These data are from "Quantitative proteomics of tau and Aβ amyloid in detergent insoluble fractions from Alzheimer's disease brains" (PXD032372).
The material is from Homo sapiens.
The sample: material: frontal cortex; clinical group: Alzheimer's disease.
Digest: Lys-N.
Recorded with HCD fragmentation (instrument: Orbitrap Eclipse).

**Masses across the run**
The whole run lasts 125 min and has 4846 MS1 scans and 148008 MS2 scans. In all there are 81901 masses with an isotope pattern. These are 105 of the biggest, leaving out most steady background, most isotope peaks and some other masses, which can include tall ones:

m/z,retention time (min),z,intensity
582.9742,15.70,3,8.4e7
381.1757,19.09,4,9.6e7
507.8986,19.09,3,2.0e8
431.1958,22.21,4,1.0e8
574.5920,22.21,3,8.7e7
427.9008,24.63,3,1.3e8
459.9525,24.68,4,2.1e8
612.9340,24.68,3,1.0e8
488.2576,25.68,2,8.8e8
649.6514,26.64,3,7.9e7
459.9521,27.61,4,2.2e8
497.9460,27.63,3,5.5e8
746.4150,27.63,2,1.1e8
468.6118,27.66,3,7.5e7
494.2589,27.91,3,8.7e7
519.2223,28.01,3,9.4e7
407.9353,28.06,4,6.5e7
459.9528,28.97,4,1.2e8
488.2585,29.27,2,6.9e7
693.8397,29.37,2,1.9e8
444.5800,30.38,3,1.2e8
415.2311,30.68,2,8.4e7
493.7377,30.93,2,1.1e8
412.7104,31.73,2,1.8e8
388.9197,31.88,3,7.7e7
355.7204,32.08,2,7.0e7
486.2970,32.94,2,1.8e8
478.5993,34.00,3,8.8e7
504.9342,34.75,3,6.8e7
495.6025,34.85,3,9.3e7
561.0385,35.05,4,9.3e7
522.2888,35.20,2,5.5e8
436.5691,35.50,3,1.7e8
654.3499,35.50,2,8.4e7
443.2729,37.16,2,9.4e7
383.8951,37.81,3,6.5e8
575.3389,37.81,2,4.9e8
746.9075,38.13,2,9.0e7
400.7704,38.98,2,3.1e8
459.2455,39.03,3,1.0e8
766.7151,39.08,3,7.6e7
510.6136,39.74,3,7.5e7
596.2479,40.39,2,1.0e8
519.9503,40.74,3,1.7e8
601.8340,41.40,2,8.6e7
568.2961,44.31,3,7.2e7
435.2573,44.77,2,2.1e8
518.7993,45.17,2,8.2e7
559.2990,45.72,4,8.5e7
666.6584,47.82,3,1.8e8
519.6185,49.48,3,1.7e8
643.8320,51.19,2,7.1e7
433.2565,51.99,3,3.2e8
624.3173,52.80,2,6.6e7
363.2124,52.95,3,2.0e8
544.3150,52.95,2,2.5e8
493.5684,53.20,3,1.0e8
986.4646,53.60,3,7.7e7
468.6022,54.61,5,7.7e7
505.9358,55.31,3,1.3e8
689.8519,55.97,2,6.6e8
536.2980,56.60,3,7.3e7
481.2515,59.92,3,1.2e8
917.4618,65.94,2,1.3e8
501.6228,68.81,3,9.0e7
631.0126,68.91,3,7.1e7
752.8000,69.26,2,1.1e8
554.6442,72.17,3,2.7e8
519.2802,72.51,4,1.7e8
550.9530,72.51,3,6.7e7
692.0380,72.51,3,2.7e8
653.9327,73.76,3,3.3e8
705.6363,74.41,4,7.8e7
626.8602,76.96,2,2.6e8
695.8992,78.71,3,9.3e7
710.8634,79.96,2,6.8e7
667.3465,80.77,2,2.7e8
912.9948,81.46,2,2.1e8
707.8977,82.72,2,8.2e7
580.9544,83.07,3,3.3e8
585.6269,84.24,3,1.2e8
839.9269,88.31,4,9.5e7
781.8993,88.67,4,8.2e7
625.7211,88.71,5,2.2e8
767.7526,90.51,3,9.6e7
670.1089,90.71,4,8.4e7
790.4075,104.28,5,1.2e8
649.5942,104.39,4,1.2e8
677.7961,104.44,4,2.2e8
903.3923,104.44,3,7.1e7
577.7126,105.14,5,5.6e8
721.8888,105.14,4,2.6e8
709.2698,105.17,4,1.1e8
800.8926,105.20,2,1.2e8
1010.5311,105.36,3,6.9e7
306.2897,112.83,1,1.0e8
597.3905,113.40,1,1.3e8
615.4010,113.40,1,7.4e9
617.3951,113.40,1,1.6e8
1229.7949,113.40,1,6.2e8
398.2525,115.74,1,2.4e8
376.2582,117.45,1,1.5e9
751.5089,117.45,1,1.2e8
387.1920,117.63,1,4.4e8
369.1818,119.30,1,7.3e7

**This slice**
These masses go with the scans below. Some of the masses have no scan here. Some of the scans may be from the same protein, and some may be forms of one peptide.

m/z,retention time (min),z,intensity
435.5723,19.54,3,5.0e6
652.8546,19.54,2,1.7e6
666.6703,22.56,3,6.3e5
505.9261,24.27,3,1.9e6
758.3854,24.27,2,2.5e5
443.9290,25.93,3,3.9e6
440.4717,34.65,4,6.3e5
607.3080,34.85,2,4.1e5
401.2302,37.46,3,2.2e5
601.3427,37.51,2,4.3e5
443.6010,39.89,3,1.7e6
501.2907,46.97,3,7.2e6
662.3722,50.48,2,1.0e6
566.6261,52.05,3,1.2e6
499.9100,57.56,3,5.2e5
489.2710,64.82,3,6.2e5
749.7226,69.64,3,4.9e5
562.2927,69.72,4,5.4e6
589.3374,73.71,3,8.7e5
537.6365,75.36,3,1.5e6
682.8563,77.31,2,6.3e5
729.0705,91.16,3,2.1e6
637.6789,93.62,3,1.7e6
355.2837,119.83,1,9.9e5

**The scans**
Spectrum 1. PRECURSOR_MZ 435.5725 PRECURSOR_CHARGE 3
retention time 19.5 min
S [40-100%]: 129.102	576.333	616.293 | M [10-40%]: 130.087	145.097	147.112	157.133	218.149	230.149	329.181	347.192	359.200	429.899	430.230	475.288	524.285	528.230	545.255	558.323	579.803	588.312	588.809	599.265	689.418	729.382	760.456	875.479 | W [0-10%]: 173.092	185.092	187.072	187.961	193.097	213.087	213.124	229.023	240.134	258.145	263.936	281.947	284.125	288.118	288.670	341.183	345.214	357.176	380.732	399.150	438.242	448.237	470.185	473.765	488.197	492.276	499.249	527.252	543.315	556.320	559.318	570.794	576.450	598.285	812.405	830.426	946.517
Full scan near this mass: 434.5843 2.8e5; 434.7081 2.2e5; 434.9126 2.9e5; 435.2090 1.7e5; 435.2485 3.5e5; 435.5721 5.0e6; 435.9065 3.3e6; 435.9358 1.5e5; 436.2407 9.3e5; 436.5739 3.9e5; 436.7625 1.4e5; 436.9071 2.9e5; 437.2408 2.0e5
Peak identities:
mz,ion
147.11,y1
218.15,y2
347.19,y3
475.29,y4
576.33,y5
288.67,y5^2
689.42,y6
345.21,y6^2
760.46,y7
380.73,y7^2
875.48,y8
438.24,y8^2
946.52,y9
473.77,y9^2
524.29,y10^2
588.81,y11^2
258.15,b2
430.23,b4
545.26,b5
616.29,b6
729.38,b7
830.43,b8
579.80,b11^2
129.10,y1-H2O
130.09,y1-NH3
329.18,y3-H2O
558.32,y5-H2O
240.13,b2-H2O
341.18,b3-H2O
527.25,b5-H2O
528.23,b5-NH3
598.29,b6-H2O
599.27,b6-NH3
812.41,b8-H2O
570.79,b11-H2O^2
230.15,a2
429.90,precursor-NH3^3
145.10,int(TA-CO)
173.09,int(TA)
187.07,int(AD)
288.12,int(TAD)
Best hit: KETADAITKEAK (confidence 0.99)
Protein: Receptor expression-enhancing protein 5 (REEP5, Q00765)

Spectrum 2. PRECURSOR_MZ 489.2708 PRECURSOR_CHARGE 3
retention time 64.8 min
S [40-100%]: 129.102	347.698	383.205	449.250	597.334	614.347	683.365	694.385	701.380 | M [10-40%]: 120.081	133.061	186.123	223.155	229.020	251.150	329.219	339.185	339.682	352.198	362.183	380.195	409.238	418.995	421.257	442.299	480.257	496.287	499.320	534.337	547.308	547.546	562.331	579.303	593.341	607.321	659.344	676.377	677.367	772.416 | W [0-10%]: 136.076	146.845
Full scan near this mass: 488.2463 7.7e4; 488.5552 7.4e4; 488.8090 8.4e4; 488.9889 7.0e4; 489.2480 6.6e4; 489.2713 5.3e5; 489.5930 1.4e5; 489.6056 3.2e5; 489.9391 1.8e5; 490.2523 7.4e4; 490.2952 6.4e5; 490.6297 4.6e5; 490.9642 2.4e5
Peak identities:
mz,ion
133.06,y1
383.21,y3
496.29,y4
597.33,y5
694.39,y6
347.70,y6^2
329.22,b3
442.30,b4
499.32,b5
614.35,b6
701.38,b7
772.42,b8
676.38,y6-H2O
677.37,y6-NH3
339.19,y6-NH3^2
683.37,b7-H2O
223.16,int(LH-CO)
251.15,int(LH)
352.20,int(TLH)
449.25,int(PTLH)
562.33,int(PTLHL)
Best hit: KSLLGDSAPTLHLN (confidence 0.99)
Protein: Arf-GAP domain and FG repeat-containing protein 1 (AGFG1, P52594)

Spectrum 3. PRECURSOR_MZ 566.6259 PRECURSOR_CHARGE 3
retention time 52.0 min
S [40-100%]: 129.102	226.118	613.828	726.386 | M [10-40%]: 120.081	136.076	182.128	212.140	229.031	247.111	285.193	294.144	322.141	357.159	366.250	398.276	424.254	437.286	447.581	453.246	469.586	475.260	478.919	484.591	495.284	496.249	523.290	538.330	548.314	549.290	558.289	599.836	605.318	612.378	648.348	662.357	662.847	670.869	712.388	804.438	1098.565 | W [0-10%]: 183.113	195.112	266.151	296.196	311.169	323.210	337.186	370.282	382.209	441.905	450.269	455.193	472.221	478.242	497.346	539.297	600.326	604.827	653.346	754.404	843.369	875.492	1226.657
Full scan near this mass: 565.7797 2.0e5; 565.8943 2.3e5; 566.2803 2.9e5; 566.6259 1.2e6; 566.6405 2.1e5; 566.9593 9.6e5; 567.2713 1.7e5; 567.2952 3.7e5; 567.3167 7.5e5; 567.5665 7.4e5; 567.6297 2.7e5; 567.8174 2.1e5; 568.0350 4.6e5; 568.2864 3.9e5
Peak identities:
mz,ion
247.11,y2
472.22,y4
285.19,b3
398.28,b4
497.35,b5
612.38,b6
1226.66,b11
613.83,b11^2
662.36,b12^2
726.39,b13^2
357.16,y3-H2O
455.19,y4-NH3
604.83,b11-H2O^2
605.32,b11-NH3^2
653.35,b12-H2O^2
370.28,a4
120.08,immonium F
Best hit: KGVIVDKDFSHPQMP (confidence 0.99)
Protein: T-complex protein 1 subunit epsilon (CCT5, P48643)

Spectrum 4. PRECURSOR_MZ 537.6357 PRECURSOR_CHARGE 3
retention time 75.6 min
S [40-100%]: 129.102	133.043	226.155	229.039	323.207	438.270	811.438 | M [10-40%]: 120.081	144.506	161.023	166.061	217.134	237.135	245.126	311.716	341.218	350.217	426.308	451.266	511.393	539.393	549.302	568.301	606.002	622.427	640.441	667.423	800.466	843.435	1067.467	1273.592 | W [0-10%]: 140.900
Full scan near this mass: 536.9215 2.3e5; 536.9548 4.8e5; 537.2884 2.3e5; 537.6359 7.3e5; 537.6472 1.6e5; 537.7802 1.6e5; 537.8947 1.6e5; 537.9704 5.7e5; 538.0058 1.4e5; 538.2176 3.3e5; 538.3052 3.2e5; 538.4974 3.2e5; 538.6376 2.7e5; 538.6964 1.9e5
Peak identities:
mz,ion
341.22,y3
438.27,y4
811.44,y7
426.31,b4
539.39,b5
640.44,b6
800.47,b7
226.16,y2-H2O
323.21,y3-H2O
549.30,y5-H2O
622.43,b6-H2O
311.72,b6-H2O^2
120.08,immonium F
133.04,immonium C(cam)
Best hit: KIAILTC[Carbamidomethyl]PFEPPKP (confidence 0.90)
Protein: T-complex protein 1 subunit epsilon (CCT5, P48643)

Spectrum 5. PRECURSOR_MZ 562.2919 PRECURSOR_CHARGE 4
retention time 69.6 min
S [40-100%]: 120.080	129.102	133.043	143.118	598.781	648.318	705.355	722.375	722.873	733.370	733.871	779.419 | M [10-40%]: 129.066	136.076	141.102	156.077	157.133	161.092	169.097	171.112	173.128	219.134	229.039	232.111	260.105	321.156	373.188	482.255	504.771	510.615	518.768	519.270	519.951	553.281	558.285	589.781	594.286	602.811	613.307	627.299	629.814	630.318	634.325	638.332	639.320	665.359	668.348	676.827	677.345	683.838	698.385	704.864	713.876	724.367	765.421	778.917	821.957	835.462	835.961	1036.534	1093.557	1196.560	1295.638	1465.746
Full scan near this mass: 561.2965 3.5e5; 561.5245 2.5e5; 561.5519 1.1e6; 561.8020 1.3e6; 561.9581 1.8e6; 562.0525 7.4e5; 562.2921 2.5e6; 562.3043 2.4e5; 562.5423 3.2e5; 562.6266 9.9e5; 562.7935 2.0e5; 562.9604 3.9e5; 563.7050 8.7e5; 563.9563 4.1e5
Peak identities:
mz,ion
594.29,y11^2
629.81,y12^2
558.29,b5
705.36,b6
677.35,y13-H2O^2
120.08,immonium F
136.08,immonium Y
630.32,y12^2 M+1
Best hit: KTVDNFVALATGEKGFGYKNS (confidence 0.60)
Protein: Peptidyl-prolyl cis-trans isomerase B (PPIB, P23284), if the peptide is right

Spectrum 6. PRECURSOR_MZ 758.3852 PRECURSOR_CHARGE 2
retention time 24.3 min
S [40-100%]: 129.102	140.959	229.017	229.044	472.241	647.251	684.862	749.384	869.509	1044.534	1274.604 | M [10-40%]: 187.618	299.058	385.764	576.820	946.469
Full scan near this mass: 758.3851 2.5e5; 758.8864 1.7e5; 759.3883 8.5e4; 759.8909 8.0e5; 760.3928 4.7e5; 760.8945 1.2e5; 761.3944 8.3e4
Peak identities:
mz,ion
647.25,y6
1044.53,y9
1274.60,y11
472.24,b4
869.51,b7
576.82,b10^2
684.86,b12^2
749.38,precursor-H2O^2
Best hit: KIDDIRKPGESEE (confidence 0.90)
Protein: T-complex protein 1 subunit epsilon (CCT5, P48643)

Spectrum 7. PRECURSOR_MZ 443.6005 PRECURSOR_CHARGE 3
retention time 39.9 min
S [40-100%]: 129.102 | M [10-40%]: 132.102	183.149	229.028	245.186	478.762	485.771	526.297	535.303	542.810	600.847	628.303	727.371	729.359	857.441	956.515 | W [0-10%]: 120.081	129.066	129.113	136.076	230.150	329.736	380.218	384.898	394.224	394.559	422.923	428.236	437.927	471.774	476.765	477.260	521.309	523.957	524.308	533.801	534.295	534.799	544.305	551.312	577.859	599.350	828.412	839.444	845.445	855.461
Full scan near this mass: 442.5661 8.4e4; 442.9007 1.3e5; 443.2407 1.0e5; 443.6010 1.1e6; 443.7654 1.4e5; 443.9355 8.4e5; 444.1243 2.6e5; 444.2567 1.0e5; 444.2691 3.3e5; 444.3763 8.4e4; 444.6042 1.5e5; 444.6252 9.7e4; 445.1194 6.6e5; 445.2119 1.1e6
Peak identities:
mz,ion
132.10,y1
245.19,y2
551.31,y10^2
600.85,y11^2
855.46,b8
428.24,b8^2
956.52,b9
478.76,b9^2
542.81,b10^2
599.35,b11^2
533.80,b10-H2O^2
534.30,b10-NH3^2
437.93,precursor-NH3^3
129.11,immonium R
534.80,b10-NH3^2 M+1
Best hit: KVGGRLEDTKLI (confidence 0.99)
Protein: T-complex protein 1 subunit epsilon (CCT5, P48643)

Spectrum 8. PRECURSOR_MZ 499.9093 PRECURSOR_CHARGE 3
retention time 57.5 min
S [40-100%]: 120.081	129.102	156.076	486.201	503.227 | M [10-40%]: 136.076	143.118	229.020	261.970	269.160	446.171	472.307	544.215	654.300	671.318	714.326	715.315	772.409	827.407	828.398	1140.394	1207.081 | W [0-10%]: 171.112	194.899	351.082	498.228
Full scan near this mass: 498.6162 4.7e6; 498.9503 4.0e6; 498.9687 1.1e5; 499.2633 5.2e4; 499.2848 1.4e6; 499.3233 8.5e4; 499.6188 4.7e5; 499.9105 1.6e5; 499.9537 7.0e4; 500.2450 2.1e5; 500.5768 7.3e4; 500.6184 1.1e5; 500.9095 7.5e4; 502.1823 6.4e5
Peak identities:
mz,ion
156.08,y1
269.16,y2
544.22,y4
714.33,y6
827.41,y7
503.23,b4
671.32,b6
486.20,b4-NH3
143.12,int(LG-CO)
171.11,int(LG)
446.17,int(GIDC[Carbamidomethyl])
Best hit: KEMNPALGIDC[Carbamidomethyl]LH (confidence 0.99)
Protein: T-complex protein 1 subunit epsilon (CCT5, P48643)

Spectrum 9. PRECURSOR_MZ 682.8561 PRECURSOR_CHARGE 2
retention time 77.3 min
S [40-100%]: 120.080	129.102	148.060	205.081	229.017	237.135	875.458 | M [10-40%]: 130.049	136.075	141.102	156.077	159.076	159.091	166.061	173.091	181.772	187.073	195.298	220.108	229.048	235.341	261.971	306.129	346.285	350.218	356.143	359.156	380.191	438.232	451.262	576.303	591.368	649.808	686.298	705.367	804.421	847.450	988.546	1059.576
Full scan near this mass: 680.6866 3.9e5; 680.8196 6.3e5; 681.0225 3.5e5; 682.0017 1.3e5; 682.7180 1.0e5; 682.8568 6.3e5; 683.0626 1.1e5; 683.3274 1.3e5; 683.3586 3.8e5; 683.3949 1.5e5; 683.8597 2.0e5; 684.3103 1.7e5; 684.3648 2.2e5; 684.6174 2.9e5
Peak identities:
mz,ion
148.06,y1
205.08,y2
306.13,y3
804.42,b7
875.46,b8
438.23,b8^2
988.55,b9
1059.58,b10
130.05,y1-H2O
187.07,y2-H2O
359.16,y4-H2O
159.08,int(TG)
173.09,int(AT)
120.08,immonium F
Best hit: KTVDNFVALATGE (confidence 0.99)
Protein: Peptidyl-prolyl cis-trans isomerase B (PPIB, P23284)

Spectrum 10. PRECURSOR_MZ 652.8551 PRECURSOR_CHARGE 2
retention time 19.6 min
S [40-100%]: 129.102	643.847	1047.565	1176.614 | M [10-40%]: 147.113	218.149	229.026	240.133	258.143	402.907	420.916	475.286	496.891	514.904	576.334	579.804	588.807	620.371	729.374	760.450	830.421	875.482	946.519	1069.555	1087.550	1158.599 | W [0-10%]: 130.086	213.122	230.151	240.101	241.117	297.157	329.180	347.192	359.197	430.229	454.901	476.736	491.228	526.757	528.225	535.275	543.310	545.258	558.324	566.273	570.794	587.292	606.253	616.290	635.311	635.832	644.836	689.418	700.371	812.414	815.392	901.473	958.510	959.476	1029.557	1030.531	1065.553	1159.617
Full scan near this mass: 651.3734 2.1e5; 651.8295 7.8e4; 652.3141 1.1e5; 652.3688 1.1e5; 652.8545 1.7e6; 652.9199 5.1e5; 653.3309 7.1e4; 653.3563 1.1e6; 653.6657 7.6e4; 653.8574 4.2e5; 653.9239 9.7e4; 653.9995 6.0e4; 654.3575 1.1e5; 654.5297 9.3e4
The same neutral mass as scan 1, at another charge and at about the same time. Shared peaks include scan 1's y3, y4, y5, y6, y7, y8, y9 and y11^2.
Peak identities:
mz,ion
147.11,y1
218.15,y2
347.19,y3
475.29,y4
576.33,y5
689.42,y6
760.45,y7
875.48,y8
946.52,y9
1047.57,y10
1176.61,y11
588.81,y11^2
258.14,b2
359.20,b3
430.23,b4
545.26,b5
616.29,b6
729.37,b7
830.42,b8
958.51,b9
1087.55,b10
1158.60,b11
579.80,b11^2
129.10,y1-H2O
130.09,y1-NH3
329.18,y3-H2O
558.32,y5-H2O
1029.56,y10-H2O
1030.53,y10-NH3
240.13,b2-H2O
241.12,b2-NH3
528.23,b5-NH3
812.41,b8-H2O
1069.56,b10-H2O
535.28,b10-H2O^2
570.79,b11-H2O^2
230.15,a2
643.85,precursor-H2O^2
Best hit: KETADAITKEAK (confidence 0.99)
Protein: Receptor expression-enhancing protein 5 (REEP5, Q00765)

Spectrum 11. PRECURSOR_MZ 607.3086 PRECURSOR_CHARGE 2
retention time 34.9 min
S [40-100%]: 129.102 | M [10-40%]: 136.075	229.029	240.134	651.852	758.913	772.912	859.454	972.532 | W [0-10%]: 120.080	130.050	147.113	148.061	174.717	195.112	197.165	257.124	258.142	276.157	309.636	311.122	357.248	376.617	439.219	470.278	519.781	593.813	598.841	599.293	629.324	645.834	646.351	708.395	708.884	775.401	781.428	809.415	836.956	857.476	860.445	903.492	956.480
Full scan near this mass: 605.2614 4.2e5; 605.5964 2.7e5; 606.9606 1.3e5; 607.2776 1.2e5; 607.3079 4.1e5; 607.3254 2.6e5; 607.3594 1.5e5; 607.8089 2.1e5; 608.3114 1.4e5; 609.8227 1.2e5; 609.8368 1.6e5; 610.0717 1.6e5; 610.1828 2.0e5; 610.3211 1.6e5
Peak identities:
mz,ion
148.06,y1
311.12,y2
439.22,y3
809.42,y6
956.48,y7
258.14,b2
646.35,b5
775.40,b6
903.49,b7
130.05,y1-H2O
240.13,b2-H2O
629.32,b5-NH3
120.08,immonium F
136.08,immonium Y
Best hit: KEFLQEKYE (confidence 0.99)
Protein: Arf-GAP domain and FG repeat-containing protein 1 (AGFG1, P52594) (or a close relative)

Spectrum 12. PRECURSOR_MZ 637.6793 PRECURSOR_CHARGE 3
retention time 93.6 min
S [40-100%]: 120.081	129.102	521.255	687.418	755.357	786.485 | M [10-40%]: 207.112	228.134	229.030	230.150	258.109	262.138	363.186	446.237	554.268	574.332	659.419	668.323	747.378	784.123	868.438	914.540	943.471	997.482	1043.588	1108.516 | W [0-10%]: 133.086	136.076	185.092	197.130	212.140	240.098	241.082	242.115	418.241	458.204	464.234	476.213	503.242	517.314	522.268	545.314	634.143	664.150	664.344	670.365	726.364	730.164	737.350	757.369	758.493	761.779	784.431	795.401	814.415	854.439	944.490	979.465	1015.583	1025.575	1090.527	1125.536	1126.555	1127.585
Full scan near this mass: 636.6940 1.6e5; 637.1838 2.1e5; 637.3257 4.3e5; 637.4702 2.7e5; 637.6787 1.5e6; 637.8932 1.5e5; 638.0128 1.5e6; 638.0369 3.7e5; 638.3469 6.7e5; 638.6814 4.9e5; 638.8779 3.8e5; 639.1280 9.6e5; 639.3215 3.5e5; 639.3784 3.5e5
Peak identities:
mz,ion
262.14,y2
363.19,y3
464.23,y4
521.26,y5
668.32,y6
755.36,y7
868.44,y8
997.48,y9
1125.54,y10
517.31,b5
574.33,b6
687.42,b7
786.49,b8
914.54,b9
1043.59,b10
503.24,y5-H2O
737.35,y7-H2O
979.47,y9-H2O
1108.52,y10-NH3
554.27,y10-H2O^2
1025.58,b10-H2O
659.42,a7
758.49,a8
212.14,int(TK-H2O)
228.13,int(VQ)
230.15,int(TK)
240.10,int(QE-H2O)
258.11,int(QE)
120.08,immonium F
Best hit: KLGFAGLVQEISFGTTKD (confidence 0.99)
Protein: T-complex protein 1 subunit epsilon (CCT5, P48643)

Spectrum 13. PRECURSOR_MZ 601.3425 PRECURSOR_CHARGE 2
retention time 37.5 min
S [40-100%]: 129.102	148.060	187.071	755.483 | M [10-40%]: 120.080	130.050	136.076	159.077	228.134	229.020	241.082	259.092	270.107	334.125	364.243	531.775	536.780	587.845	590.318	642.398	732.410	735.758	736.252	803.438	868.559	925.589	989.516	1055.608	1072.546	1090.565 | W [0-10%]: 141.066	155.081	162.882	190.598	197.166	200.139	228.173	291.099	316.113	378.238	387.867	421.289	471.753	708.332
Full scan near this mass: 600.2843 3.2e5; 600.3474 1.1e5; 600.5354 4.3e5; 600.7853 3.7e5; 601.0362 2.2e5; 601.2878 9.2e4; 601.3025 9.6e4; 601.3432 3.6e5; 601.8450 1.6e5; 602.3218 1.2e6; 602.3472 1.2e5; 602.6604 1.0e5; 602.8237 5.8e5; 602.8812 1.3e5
Peak identities:
mz,ion
148.06,y1
334.13,y3
642.40,b6
755.48,b7
378.24,b7^2
868.56,b8
925.59,b9
130.05,y1-H2O
259.09,y2-H2O
316.11,y3-H2O
Best hit: KKATVNLLGEE (confidence 0.99)
Protein: Receptor expression-enhancing protein 5 (REEP5, Q00765)

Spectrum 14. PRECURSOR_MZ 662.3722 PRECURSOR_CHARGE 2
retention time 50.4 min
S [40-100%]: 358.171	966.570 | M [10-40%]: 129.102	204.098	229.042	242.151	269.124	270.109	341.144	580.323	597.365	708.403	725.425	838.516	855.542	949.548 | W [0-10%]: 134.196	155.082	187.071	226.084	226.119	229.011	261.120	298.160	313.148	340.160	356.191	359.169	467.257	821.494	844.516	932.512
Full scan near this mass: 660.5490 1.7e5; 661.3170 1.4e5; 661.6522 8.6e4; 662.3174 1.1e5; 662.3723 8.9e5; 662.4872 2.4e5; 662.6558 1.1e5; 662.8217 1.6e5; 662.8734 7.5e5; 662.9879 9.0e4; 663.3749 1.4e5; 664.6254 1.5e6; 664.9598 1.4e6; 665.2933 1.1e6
Peak identities:
mz,ion
204.10,y2
261.12,y3
358.17,y4
597.37,b5
725.43,b6
838.52,b7
966.57,b8
187.07,y2-NH3
340.16,y4-H2O
341.14,y4-NH3
467.26,b4-NH3
708.40,b6-NH3
821.49,b7-NH3
949.55,b8-NH3
155.08,int(PG)
226.12,int(QP)
242.15,int(LQ)
269.12,int(PGN)
356.19,int(LQN)
Best hit: KLQNLQLQPGNA (confidence 0.99)
Protein: Sterol carrier protein 2 (SCP2, P22307)

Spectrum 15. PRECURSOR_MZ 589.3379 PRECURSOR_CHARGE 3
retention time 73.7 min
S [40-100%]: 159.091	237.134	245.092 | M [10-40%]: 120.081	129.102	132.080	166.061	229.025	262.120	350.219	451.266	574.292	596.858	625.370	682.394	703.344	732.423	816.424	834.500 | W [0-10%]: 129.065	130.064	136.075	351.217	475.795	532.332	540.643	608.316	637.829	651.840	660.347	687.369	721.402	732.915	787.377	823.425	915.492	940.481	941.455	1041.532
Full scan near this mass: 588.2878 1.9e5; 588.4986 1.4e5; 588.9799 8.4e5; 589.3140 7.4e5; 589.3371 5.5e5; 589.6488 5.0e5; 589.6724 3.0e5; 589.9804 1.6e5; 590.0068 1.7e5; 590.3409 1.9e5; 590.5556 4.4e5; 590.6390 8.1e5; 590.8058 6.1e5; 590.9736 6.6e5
Peak identities:
mz,ion
574.29,y6
703.34,y7
816.42,y8
915.49,y9
475.80,b9^2
532.33,b10^2
596.86,b11^2
625.37,b12^2
732.42,b14^2
129.07,y2-H2O
608.32,b6-NH3
721.40,b7-NH3
834.50,b8-NH3
Best hit: [Acetyl]-AARRGALIVLEGVDRAG (confidence 0.90)
Protein: Thymidylate kinase (DTYMK, P23919)

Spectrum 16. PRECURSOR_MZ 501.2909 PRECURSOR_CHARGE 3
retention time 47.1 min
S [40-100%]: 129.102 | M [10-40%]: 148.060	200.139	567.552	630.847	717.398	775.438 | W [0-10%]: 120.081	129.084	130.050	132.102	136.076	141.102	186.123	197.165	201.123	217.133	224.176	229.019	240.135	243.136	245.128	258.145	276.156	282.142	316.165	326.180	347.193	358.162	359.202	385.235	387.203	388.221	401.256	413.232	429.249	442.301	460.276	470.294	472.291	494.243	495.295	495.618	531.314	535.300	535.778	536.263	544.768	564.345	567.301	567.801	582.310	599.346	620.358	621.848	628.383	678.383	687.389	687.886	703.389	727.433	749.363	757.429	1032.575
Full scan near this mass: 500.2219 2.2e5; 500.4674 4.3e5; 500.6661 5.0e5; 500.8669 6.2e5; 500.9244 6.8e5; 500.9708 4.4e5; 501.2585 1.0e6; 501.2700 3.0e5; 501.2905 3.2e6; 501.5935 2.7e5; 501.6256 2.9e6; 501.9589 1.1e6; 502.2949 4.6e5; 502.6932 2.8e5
Peak identities:
mz,ion
148.06,y1
276.16,y2
347.19,y3
460.28,y4
531.31,y5
678.38,y6
775.44,y7
388.22,y7^2
1032.58,y9
630.85,y11^2
687.39,y12^2
470.29,b4
599.35,b5
727.43,b6
130.05,y1-H2O
258.15,y2-H2O
757.43,y7-H2O
621.85,y11-H2O^2
224.18,b2-H2O
582.31,b5-NH3
442.30,a4
495.30,precursor-H2O^3
495.62,precursor-NH3^3
316.17,int(PFA)
358.16,int(EVE)
429.25,int(PFAI)
628.38,int(PFAIAK)
120.08,immonium F
687.89,y12^2 M+1
Best hit: KIEVEKPFAIAKE (confidence 0.99)
Protein: Peptidyl-prolyl cis-trans isomerase B (PPIB, P23284)

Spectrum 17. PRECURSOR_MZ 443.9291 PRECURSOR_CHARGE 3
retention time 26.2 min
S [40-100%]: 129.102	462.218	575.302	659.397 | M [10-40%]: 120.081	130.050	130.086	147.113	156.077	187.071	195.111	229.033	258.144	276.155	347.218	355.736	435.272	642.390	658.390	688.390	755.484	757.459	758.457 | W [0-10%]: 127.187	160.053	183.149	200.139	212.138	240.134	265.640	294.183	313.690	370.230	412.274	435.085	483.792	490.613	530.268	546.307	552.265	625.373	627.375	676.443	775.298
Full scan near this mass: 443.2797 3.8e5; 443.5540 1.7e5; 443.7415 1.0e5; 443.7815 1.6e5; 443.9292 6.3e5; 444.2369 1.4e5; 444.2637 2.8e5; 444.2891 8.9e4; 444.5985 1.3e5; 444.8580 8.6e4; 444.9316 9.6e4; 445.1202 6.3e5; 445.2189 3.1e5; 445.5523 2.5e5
Against scan 13, the neutral mass is about 128.10 Da heavier. Shared peaks include that scan's b6 and b7. Shifted by that mass: that scan's y1 to 276.16 (y2 here), y3 to 462.22 (y4 here).
Peak identities:
mz,ion
147.11,y1
276.16,y2
462.22,y4
575.30,y5
688.39,y6
129.10,b2^2
642.39,b6
755.48,b7
130.09,y1-NH3
258.14,y2-H2O
625.37,b6-NH3
187.07,int(GE)
200.14,int(KA)
Best hit: KKATVNLLGEEK (confidence 0.99)
Protein: Receptor expression-enhancing protein 5 (REEP5, Q00765)

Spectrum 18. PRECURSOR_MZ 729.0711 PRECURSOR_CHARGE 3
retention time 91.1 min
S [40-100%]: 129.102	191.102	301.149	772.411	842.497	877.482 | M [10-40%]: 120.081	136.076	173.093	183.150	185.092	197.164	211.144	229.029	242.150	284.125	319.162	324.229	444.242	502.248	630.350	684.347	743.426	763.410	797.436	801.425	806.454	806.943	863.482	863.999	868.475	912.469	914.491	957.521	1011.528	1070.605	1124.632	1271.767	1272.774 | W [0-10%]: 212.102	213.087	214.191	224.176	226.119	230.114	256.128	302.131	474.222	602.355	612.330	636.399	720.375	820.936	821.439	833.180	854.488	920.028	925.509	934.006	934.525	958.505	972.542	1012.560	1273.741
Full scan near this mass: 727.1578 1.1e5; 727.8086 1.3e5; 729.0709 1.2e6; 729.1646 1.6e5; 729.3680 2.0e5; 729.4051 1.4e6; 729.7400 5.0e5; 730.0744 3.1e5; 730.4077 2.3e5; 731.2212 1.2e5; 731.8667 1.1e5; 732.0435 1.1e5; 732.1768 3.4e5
Peak identities:
mz,ion
191.10,y2
319.16,y3
444.24,b4
630.35,b6
743.43,b7
842.50,b8
957.52,b9
1070.61,b10
772.41,b14^2
820.94,b15^2
877.48,b16^2
173.09,y2-H2O
301.15,y3-H2O
302.13,y3-NH3
224.18,b2-H2O
612.33,b6-H2O
763.41,b14-H2O^2
868.48,b16-H2O^2
925.51,b17-NH3^2
214.19,a2
183.15,int(PL-CO)
211.14,int(PL)
212.10,int(QT-H2O)
230.11,int(QT)
242.15,int(IQ)
324.23,int(PLI)
821.44,b15^2 M+1
Best hit: KISDSVLVDIKDTEPLIQTA (confidence 0.99)
Protein: T-complex protein 1 subunit epsilon (CCT5, P48643)

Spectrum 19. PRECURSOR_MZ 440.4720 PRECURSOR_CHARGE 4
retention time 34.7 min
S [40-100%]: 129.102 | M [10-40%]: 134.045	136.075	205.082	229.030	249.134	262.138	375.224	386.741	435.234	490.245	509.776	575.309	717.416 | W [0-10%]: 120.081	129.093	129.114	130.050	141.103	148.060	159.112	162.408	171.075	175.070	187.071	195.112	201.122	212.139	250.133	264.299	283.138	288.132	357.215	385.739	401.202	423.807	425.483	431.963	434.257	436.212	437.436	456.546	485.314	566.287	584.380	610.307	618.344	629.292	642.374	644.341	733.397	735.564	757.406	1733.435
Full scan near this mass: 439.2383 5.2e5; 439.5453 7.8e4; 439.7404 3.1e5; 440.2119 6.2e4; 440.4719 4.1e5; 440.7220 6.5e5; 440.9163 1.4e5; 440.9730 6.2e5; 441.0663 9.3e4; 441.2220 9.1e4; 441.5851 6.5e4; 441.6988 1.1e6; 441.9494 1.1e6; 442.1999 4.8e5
Peak identities:
mz,ion
134.05,y1
262.14,y2
375.22,y3
490.25,y4
618.34,y5
717.42,y6
509.78,y9^2
357.22,y3-H2O
566.29,y10-H2O^2
249.13,b2-NH3
436.21,precursor-NH3^4
401.20,int(DSVV)
Best hit: KHESQMDSVVKDLKD (confidence 0.99)
Protein: Receptor expression-enhancing protein 5 (REEP5, Q00765)

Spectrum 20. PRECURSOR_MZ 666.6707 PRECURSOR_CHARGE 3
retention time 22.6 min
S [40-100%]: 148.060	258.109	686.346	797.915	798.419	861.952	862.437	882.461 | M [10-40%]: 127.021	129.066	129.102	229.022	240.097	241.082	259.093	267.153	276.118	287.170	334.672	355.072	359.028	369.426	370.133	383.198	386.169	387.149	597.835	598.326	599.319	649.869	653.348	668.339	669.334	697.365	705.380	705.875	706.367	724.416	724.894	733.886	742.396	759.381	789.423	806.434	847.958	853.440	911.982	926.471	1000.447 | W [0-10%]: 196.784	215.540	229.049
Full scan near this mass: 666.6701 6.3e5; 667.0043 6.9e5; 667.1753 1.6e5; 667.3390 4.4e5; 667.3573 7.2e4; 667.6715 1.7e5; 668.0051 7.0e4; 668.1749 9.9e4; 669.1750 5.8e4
Peak identities:
mz,ion
148.06,y1
276.12,y2
287.17,b3
599.32,b6
686.35,b7
882.46,b9
597.84,b12^2
705.38,b14^2
733.89,b15^2
797.92,b16^2
861.95,b17^2
258.11,y2-H2O
259.09,y2-NH3
386.17,y3-H2O
387.15,y3-NH3
1000.45,y9-NH3
668.34,b7-H2O
334.67,b7-H2O^2
383.20,b8-H2O^2
724.89,b15-H2O^2
853.44,b17-NH3^2
798.42,b16^2 M+1
Best hit: KGTPSQSPVVGRSQGQQQE (confidence 0.99)
Protein: Arf-GAP domain and FG repeat-containing protein 1 (AGFG1, P52594)

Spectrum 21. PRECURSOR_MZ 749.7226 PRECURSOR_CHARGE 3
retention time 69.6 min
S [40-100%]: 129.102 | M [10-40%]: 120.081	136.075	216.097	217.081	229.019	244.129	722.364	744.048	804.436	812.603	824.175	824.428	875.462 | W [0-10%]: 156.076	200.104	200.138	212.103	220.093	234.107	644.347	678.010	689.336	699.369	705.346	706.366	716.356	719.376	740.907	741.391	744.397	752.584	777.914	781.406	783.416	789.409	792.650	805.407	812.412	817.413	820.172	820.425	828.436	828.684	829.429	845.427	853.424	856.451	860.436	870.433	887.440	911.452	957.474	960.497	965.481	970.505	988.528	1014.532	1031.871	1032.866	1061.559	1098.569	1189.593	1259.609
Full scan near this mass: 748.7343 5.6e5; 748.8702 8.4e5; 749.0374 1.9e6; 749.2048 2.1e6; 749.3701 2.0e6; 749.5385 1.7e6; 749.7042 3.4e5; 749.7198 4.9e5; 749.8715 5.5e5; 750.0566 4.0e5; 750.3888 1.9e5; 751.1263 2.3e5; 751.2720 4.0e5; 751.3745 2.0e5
Peak identities:
mz,ion
220.09,y2
705.35,b6
804.44,b7
875.46,b8
988.53,b9
120.08,immonium F
136.08,immonium Y
Best hit: KTVDNFVALATGEKGFGYKNS at M+1 (confidence 0.70)
Protein: Peptidyl-prolyl cis-trans isomerase B (PPIB, P23284), if the peptide is right

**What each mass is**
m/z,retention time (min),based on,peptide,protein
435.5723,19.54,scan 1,KETADAITKEAK,REEP5
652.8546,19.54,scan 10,KETADAITKEAK,REEP5
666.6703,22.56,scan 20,KGTPSQSPVVGRSQGQQQE,AGFG1
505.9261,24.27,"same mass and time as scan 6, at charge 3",KIDDIRKPGESEE,CCT5
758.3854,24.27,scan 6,KIDDIRKPGESEE,CCT5
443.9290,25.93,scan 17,KKATVNLLGEEK,REEP5
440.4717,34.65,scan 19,KHESQMDSVVKDLKD,REEP5
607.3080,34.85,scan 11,KEFLQEKYE,AGFG1 (or a close relative)
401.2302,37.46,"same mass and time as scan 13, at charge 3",KKATVNLLGEE,REEP5
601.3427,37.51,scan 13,KKATVNLLGEE,REEP5
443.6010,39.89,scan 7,KVGGRLEDTKLI,CCT5
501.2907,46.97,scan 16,KIEVEKPFAIAKE,PPIB
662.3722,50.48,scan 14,KLQNLQLQPGNA,SCP2
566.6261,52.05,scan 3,KGVIVDKDFSHPQMP,CCT5
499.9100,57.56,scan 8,KEMNPALGIDC[Carbamidomethyl]LH,CCT5
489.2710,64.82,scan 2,KSLLGDSAPTLHLN,AGFG1
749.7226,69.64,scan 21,KTVDNFVALATGEKGFGYKNS at M+1 (uncertain),"PPIB, if the peptide is right"
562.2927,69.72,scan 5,KTVDNFVALATGEKGFGYKNS (uncertain),"PPIB, if the peptide is right"
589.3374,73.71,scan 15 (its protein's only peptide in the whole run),[Acetyl]-AARRGALIVLEGVDRAG,DTYMK (rests on one peptide)
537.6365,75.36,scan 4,KIAILTC[Carbamidomethyl]PFEPPKP,CCT5
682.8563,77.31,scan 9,KTVDNFVALATGE,PPIB
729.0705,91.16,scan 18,KISDSVLVDIKDTEPLIQTA,CCT5
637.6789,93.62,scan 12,KLGFAGLVQEISFGTTKD,CCT5
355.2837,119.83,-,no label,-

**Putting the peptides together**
- Scans 1, 10, 13, 17 and 19: 4 peptides of Receptor expression-enhancing protein 5 (REEP5, Q00765). These scans cover residues 147-161 and 164-186 of its 189 residues.
- Scans 2, 11 and 20: 3 peptides of Arf-GAP domain and FG repeat-containing protein 1 (AGFG1, P52594). These scans cover residues 114-122 and 161-193 of its 562 residues. 1 of the peptides could also come from a close relative.
- Scans 3, 4, 6, 7, 8, 12 and 18: 7 peptides of T-complex protein 1 subunit epsilon (CCT5, P48643). These scans cover residues 150-169, 214-240, 247-260, 352-369, 483-495 and 529-541 of its 541 residues.
- Scans 9 and 16: 2 peptides of Peptidyl-prolyl cis-trans isomerase B (PPIB, P23284). These scans cover residues 71-83 and 204-216 of its 216 residues. Scans 5 and 21 may belong here too.